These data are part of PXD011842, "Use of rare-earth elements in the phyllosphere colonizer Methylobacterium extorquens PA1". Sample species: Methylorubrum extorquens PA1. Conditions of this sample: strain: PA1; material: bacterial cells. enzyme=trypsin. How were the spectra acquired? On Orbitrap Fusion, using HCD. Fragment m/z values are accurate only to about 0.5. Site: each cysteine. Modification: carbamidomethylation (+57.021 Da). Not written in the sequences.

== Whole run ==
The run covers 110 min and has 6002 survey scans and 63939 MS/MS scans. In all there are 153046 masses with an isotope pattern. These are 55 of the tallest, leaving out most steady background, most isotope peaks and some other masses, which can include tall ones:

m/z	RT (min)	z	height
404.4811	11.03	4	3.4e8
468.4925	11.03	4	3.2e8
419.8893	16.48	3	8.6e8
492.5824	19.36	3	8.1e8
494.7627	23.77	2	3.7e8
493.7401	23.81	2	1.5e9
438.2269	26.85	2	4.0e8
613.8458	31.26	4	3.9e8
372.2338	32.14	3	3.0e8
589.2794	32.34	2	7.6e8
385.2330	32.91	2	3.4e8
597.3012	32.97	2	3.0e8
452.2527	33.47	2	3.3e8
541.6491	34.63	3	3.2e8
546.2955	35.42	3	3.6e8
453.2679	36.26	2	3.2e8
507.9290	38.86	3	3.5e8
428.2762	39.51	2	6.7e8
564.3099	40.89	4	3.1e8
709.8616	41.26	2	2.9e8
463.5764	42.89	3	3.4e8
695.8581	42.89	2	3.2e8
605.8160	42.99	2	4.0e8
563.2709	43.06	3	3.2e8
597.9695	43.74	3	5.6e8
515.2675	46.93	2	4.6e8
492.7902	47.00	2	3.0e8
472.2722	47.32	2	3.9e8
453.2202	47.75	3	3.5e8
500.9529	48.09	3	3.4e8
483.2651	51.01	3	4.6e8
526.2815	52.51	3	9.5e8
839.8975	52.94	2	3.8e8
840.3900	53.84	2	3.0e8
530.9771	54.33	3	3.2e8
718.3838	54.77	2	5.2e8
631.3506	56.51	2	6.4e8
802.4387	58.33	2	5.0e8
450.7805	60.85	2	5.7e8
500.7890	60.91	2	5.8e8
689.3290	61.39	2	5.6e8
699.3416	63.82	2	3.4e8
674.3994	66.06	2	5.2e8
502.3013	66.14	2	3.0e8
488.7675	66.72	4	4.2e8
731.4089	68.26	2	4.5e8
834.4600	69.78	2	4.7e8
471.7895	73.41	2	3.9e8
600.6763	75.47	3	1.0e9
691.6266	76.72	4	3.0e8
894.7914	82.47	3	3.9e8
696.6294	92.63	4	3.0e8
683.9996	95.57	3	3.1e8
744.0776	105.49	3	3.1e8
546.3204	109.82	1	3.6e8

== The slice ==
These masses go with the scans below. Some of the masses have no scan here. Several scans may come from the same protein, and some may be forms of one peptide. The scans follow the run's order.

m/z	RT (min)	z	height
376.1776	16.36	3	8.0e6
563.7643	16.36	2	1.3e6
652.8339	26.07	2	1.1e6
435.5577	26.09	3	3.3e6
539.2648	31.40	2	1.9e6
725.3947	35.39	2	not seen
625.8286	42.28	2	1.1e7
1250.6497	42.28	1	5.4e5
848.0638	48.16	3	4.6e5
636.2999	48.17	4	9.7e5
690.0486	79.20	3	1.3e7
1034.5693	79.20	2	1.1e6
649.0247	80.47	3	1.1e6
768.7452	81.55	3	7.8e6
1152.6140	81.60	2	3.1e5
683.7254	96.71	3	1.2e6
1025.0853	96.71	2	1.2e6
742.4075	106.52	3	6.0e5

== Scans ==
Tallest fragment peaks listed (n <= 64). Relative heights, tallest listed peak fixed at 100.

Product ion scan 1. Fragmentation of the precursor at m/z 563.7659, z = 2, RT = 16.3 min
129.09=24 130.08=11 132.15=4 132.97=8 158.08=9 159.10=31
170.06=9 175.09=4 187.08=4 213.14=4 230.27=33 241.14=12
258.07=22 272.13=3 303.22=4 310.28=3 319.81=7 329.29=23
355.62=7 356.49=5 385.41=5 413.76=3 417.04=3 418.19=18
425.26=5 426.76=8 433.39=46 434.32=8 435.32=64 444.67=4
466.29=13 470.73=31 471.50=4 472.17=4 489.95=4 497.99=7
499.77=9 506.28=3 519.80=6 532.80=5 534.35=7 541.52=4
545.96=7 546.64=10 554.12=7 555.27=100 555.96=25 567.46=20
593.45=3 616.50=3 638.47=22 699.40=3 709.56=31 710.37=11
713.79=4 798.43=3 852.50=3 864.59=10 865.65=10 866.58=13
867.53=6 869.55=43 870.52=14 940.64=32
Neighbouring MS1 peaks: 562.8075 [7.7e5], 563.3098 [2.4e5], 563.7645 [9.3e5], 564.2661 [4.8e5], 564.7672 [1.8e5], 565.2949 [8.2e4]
Peak assignments: y1 at 175.09, y2 at 272.13, y3 at 329.29, y4 at 466.29, y5 at 567.46, y6 at 638.47, y6 2+ at 319.81, y7 at 709.56, y8 at 869.55, y8 2+ at 435.32, y9 at 940.64, y9 2+ at 470.73, b2 at 258.07, b3 at 418.19, b7 at 798.43, y1-NH3 at 158.08, y8-NH3 at 852.50, a2 at 230.27, y7 isotope at 710.37, y8 isotope at 870.52
What it could be:
#1 WACAATHGPR | 99%
Protein: 5'-nucleotidase SurE (surE, A9VY48, Methylorubrum extorquens)

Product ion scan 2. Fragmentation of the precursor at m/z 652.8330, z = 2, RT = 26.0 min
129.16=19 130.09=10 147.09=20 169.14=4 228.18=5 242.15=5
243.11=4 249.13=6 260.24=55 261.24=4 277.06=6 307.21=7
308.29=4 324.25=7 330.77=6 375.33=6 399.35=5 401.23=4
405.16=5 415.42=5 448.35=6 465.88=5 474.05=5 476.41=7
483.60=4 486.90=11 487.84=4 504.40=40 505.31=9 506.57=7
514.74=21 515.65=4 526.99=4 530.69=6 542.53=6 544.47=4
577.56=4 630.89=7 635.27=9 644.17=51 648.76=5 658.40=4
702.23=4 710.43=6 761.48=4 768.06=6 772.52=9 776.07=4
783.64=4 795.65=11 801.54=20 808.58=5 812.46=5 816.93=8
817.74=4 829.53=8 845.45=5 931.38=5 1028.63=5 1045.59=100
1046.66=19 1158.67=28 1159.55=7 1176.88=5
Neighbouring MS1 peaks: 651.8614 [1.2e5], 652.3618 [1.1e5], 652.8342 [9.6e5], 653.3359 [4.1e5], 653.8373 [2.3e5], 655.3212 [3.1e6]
Peak assignments: y1 at 147.09, y2 at 260.24, y6 2+ at 324.25, y8 at 801.54, b2 at 228.18, b4 at 504.40, b6 at 658.40, b7 at 772.52, b8 at 829.53, b10 at 1045.59, b11 at 1158.67, y1-H2O at 129.16, b8-NH3 at 812.46, b10-NH3 at 1028.63, parent-H2O 2+ at 644.17, b4 isotope at 505.31, b10 isotope at 1046.66, b11 isotope at 1159.55
What it could be:
#1 ARFEPGNGTDLK | 99%
Protein: 5'-nucleotidase SurE (surE, A9VY48, Methylorubrum extorquens)

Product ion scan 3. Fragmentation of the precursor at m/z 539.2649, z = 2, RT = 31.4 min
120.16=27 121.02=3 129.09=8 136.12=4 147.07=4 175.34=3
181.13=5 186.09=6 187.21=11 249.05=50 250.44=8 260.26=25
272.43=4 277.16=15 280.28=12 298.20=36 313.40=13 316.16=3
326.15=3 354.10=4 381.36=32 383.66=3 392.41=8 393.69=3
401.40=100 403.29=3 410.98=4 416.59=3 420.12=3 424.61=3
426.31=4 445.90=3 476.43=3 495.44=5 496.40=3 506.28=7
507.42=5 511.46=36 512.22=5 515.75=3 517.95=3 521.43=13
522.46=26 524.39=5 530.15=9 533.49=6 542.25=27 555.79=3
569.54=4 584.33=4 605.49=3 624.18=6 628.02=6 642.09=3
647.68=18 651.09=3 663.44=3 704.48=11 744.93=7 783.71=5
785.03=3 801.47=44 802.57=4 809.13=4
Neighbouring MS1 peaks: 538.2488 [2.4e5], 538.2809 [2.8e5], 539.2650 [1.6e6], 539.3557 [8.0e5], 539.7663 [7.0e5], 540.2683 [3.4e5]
Compared with scan 2, this peptide measures about 227.14 Da lighter. Recurring here: scan 2's y1, y2 and y8. Shifted by that mass: that scan's b4 to 277.16 (b2 here).
Peak assignments: y1 at 147.07, y2 at 260.26, y4 at 476.43, y7 at 704.48, y8 at 801.47, y8 2+ at 401.40, b2 at 277.16, y1-H2O at 129.09, y8-H2O 2+ at 392.41, b6-H2O at 584.33, a2 at 249.05, a4 at 403.29, parent-H2O 2+ at 530.15, y8 isotope at 802.57
What it could be:
#1 FEPGNGTDLK | 99%
Protein: 5'-nucleotidase SurE (surE, A9VY48, Methylorubrum extorquens)

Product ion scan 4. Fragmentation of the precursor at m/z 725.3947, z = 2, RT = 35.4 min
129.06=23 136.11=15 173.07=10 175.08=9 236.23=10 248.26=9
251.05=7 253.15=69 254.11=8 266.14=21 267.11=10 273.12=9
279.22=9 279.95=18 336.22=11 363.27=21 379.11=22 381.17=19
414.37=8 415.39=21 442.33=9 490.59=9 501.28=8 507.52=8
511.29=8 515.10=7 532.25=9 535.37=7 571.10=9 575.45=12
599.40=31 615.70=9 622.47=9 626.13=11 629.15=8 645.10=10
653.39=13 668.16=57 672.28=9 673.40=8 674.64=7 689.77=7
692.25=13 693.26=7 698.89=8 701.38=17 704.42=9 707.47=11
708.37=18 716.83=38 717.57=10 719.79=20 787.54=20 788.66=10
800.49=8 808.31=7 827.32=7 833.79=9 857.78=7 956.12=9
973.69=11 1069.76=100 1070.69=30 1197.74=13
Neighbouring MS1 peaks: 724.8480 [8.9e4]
Peak assignments: y1 at 175.08, y5 at 532.25, y8 at 857.78, y10 at 1069.76, y10 2+ at 535.37, y11 at 1197.74, y11 2+ at 599.40, y12 2+ at 668.16, b2 at 253.15, b3 at 381.17, y5-NH3 at 515.10, b3-H2O at 363.27, b5-H2O at 575.45, b7-H2O at 787.54, parent-H2O 2+ at 716.83, b7-H2O isotope at 788.66, y10 isotope at 1070.69
What it could be:
#1 DHKPDLVLSGVNR | 99%
Protein: 5'-nucleotidase SurE (surE, A9VY48, Methylorubrum extorquens)

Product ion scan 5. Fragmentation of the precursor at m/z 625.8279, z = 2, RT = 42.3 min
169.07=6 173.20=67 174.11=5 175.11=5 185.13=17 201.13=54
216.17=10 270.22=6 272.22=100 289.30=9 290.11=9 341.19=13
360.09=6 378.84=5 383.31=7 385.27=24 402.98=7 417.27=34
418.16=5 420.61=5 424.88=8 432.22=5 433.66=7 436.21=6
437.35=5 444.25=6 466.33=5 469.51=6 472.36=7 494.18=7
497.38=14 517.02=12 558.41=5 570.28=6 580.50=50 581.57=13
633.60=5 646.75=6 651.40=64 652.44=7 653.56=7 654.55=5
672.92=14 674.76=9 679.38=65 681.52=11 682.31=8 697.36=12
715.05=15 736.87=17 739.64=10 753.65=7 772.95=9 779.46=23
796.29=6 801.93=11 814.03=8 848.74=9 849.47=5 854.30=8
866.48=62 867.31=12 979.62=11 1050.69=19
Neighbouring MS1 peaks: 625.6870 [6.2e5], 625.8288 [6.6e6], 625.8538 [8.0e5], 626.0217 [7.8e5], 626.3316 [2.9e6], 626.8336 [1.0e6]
Peak assignments: y3 at 289.30, y5 at 417.27, y6 at 580.50, y7 at 651.40, y8 at 779.46, y9 at 866.48, y10 at 979.62, y11 at 1050.69, b2 at 201.13, b3 at 272.22, b4 at 385.27, b5 at 472.36, y9-NH3 at 849.47, y11-H2O 2+ at 517.02, a2 at 173.20, a5 at 444.25, y5 isotope at 418.16, y6 isotope at 581.57, y7 isotope at 652.44, y9 isotope at 867.31
What it could be:
#1 SIALSQAYGAGGR | 99%
Protein: 5'-nucleotidase SurE (surE, A9VY48, Methylorubrum extorquens)

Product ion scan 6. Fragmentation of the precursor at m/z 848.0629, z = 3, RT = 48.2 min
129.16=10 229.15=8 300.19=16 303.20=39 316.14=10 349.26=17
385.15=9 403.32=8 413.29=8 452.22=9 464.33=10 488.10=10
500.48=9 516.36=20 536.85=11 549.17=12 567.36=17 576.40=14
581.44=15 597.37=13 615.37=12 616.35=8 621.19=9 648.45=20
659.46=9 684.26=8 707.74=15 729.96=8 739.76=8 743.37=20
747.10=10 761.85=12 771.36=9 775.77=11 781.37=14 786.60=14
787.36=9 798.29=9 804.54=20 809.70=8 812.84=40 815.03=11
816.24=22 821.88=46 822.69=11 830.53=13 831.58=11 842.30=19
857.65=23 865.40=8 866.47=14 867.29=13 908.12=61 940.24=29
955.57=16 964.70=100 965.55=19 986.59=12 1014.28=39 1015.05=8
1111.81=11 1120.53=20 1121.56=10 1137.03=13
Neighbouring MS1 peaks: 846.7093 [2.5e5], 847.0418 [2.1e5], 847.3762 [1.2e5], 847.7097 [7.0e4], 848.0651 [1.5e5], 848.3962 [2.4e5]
Peak assignments: y2 at 303.20, y5 at 576.40, y11 2+ at 581.44, y15 2+ at 786.60, y16 2+ at 821.88, y17 2+ at 857.65, y18 2+ at 908.12, y19 2+ at 964.70, y20 2+ at 1014.28, b4 at 403.32, b5 at 516.36, b6 at 615.37, b23 2+ at 1120.53, y4-H2O 2+ at 229.15, y16-H2O 2+ at 812.84, b4-H2O at 385.15, b6-H2O at 597.37, parent-H2O 3+ at 842.30
What it could be:
#1 EASDLVLTAASHADAEGRGDTGDQR | 90%
Protein: Polysaccharide biosynthesis protein (KEC54_11645, A0A2N9AT10, Methylorubrum extorquens)

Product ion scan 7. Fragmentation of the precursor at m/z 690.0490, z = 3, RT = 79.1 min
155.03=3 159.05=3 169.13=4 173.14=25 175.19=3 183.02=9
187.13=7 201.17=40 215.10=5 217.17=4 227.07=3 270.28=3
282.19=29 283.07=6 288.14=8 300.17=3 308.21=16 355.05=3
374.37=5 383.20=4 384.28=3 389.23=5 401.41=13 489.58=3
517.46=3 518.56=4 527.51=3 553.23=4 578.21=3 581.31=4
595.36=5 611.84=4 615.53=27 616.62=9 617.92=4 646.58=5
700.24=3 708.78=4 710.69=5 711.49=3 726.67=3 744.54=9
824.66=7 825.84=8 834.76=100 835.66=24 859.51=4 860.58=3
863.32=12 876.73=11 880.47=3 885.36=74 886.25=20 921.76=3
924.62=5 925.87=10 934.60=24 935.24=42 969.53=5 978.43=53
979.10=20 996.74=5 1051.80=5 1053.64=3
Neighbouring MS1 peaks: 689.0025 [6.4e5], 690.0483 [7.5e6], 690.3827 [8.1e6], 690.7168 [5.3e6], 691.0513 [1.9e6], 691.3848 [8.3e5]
Peak assignments: y1 at 175.19, y5 at 615.53, y5 2+ at 308.21, y6 at 744.54, y7 at 859.51, y14 2+ at 834.76, y15 2+ at 885.36, y16 2+ at 934.60, y17 2+ at 978.43, b2 at 201.17, b4 at 401.41, y16-H2O 2+ at 925.87, b3-H2O at 282.19, a2 at 173.14, y5 isotope at 616.62
What it could be:
#1 ISVTPLRLDLTDEPELTR | 99%
Protein: 5'-nucleotidase SurE (surE, A9VY48, Methylorubrum extorquens)

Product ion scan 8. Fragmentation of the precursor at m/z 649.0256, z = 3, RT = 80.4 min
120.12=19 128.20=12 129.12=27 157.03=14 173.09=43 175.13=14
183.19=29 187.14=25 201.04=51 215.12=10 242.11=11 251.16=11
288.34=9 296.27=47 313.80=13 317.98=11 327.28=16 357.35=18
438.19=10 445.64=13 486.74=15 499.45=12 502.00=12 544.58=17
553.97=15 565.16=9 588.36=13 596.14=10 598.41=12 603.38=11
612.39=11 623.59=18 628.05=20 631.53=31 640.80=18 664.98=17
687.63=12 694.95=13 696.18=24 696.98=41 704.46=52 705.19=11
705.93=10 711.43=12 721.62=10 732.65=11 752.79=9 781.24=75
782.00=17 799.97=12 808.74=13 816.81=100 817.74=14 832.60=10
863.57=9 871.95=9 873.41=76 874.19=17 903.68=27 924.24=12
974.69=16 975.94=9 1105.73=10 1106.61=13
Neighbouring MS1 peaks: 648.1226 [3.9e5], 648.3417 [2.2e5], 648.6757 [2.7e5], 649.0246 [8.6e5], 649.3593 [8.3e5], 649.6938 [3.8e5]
Peak assignments: y1 at 175.13, y6 at 704.46, y7 at 832.60, y8 at 903.68, y9 at 974.69, y10 at 1105.73, y12 2+ at 631.53, y13 2+ at 696.18, y14 2+ at 752.79, y15 2+ at 781.24, y16 2+ at 816.81, y17 2+ at 873.41, b2 at 201.04, b10 2+ at 486.74, b2-H2O at 183.19, b3-H2O at 296.27, a2 at 173.09, F immonium at 120.12
What it could be:
#1 VTLAGIEGVMAAKPVFADR | 99%
Protein: Polysaccharide biosynthesis protein (KEC54_11645, A0A2N9AT10, Methylorubrum extorquens)

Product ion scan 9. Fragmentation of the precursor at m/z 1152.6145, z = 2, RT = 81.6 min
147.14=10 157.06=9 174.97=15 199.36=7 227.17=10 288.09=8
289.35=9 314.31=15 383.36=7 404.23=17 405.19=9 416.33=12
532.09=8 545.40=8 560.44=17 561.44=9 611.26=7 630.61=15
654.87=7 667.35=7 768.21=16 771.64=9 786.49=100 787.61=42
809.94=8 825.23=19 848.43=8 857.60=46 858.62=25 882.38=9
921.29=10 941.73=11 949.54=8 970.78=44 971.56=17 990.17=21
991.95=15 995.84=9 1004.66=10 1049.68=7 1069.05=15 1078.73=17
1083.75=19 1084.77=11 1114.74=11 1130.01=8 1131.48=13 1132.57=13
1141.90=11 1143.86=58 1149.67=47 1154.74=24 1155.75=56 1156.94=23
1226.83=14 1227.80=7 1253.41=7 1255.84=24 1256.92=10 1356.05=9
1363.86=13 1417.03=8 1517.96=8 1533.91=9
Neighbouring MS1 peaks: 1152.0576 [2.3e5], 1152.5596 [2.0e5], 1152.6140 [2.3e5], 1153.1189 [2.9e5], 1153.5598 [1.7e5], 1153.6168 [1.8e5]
Peak assignments: y1 at 174.97, y4 at 416.33, y5 at 545.40, y11 at 1155.75, y12 at 1226.83, y13 at 1363.86, y15 at 1533.91, y16 2+ at 825.23, y19 2+ at 990.17, b2 at 227.17, b7 at 771.64, b9 at 941.73, b10 at 1078.73, b11 at 1149.67, b14 at 1417.03, y1-H2O at 157.06, b11-NH3 at 1132.57, a2 at 199.36, parent-H2O 2+ at 1143.86, y11 isotope at 1156.94, y12 isotope at 1227.80
What it could be:
#1 ILVTNDDGIHAPGLETLEGIAR | 99%
Protein: 5'-nucleotidase SurE (surE, A9VY48, Methylorubrum extorquens)

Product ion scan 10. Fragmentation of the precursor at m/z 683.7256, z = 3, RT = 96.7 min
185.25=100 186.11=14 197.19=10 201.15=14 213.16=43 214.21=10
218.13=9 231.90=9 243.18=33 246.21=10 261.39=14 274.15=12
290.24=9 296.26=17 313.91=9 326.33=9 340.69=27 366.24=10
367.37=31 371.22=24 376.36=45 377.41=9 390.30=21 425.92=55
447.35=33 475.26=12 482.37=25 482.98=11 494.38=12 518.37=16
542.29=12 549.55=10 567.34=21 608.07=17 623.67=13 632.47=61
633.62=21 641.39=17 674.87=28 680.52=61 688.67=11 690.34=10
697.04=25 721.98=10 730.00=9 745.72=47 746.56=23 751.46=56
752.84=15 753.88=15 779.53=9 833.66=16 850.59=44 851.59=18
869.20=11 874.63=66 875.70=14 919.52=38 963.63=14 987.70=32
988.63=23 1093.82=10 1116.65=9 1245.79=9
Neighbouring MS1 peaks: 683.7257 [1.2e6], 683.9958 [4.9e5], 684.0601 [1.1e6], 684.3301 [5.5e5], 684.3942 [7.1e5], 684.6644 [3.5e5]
Peak assignments: y2 at 218.13, y4 at 390.30, y5 at 447.35, y6 at 518.37, y7 at 632.47, y8 at 745.72, y9 at 874.63, y10 at 987.70, y10 2+ at 494.38, b2 at 213.16, b7 at 680.52, b8 at 779.53, b10 at 963.63, b10 2+ at 482.37, a2 at 185.25, y7 isotope at 633.62, y8 isotope at 746.56, y9 isotope at 875.70, y10 isotope at 988.63
What it could be:
#1 VIPSGEPVLAVLELNAGTAAK | 99%
Protein: DUF192 domain-containing protein (TK0001_2753, A0A2N9APS6, Methylorubrum extorquens)

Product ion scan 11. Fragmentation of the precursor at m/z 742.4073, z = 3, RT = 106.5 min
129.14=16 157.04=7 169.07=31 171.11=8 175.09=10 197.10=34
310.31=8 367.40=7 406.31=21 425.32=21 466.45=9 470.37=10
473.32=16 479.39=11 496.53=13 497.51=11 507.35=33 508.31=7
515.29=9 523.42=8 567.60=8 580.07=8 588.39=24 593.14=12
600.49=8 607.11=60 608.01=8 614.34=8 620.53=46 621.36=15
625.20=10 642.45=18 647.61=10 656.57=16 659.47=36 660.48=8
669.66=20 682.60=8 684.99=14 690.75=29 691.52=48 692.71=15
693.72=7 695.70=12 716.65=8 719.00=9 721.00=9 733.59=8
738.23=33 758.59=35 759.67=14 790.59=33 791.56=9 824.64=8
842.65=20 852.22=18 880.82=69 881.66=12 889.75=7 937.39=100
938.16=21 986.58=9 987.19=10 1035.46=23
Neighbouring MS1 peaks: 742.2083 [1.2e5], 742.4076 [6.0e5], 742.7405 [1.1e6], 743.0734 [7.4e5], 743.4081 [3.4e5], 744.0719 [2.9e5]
Peak assignments: y1 at 175.09, y4 at 473.32, y5 at 588.39, y6 at 659.47, y7 at 758.59, y11 2+ at 614.34, y15 2+ at 852.22, y16 2+ at 880.82, y17 2+ at 937.39, y17 3+ at 625.20, y18 2+ at 986.58, y19 2+ at 1035.46, y19 3+ at 690.75, b2 at 157.04, b5 at 466.45, b6 at 523.42, b13 2+ at 684.99, y6-NH3 at 642.45, a2 at 129.14, y6 isotope at 660.48, y7 isotope at 759.67
What it could be:
#1 GVPVLGGFRDLEQVVADLANR | 99%
Protein: Polysaccharide biosynthesis protein (KEC54_11645, A0A2N9AT10, Methylorubrum extorquens)

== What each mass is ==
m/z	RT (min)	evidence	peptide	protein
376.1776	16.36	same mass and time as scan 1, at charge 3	WACAATHGPR	surE
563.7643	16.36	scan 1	WACAATHGPR	surE
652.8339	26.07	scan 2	ARFEPGNGTDLK	surE
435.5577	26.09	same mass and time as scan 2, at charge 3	ARFEPGNGTDLK	surE
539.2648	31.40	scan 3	FEPGNGTDLK	surE
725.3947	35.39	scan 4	DHKPDLVLSGVNR	surE
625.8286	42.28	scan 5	SIALSQAYGAGGR	surE
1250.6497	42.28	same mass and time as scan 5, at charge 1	SIALSQAYGAGGR	surE
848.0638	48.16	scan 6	EASDLVLTAASHADAEGRGDTGDQR	Polysaccharide biosynthesis protein (A0A2N9AT10)
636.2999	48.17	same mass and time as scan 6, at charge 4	EASDLVLTAASHADAEGRGDTGDQR	Polysaccharide biosynthesis protein (A0A2N9AT10)
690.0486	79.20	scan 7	ISVTPLRLDLTDEPELTR	surE
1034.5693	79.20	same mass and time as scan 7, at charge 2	ISVTPLRLDLTDEPELTR	surE
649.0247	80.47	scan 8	VTLAGIEGVMAAKPVFADR	Polysaccharide biosynthesis protein (A0A2N9AT10)
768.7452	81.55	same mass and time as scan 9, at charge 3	ILVTNDDGIHAPGLETLEGIAR	surE
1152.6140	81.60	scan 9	ILVTNDDGIHAPGLETLEGIAR	surE
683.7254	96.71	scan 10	VIPSGEPVLAVLELNAGTAAK	DUF192 domain-containing protein (A0A2N9APS6)
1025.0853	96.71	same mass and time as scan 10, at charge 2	VIPSGEPVLAVLELNAGTAAK	DUF192 domain-containing protein (A0A2N9APS6)
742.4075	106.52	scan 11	GVPVLGGFRDLEQVVADLANR	Polysaccharide biosynthesis protein (A0A2N9AT10)

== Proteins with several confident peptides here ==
- Scans 1, 2, 3, 4, 5, 7 and 9: 7 peptides of 5'-nucleotidase SurE (surE, A9VY48, Methylorubrum extorquens). These scans cover residues 3-24, 82-94, 121-133, 138-147, 212-223 and 230-247 of its 254 residues.
- Scans 6, 8 and 11: 3 peptides of Polysaccharide biosynthesis protein (KEC54_11645, A0A2N9AT10, Methylorubrum extorquens). These scans cover residues 194-214, 497-521 and 579-597 of its 657 residues.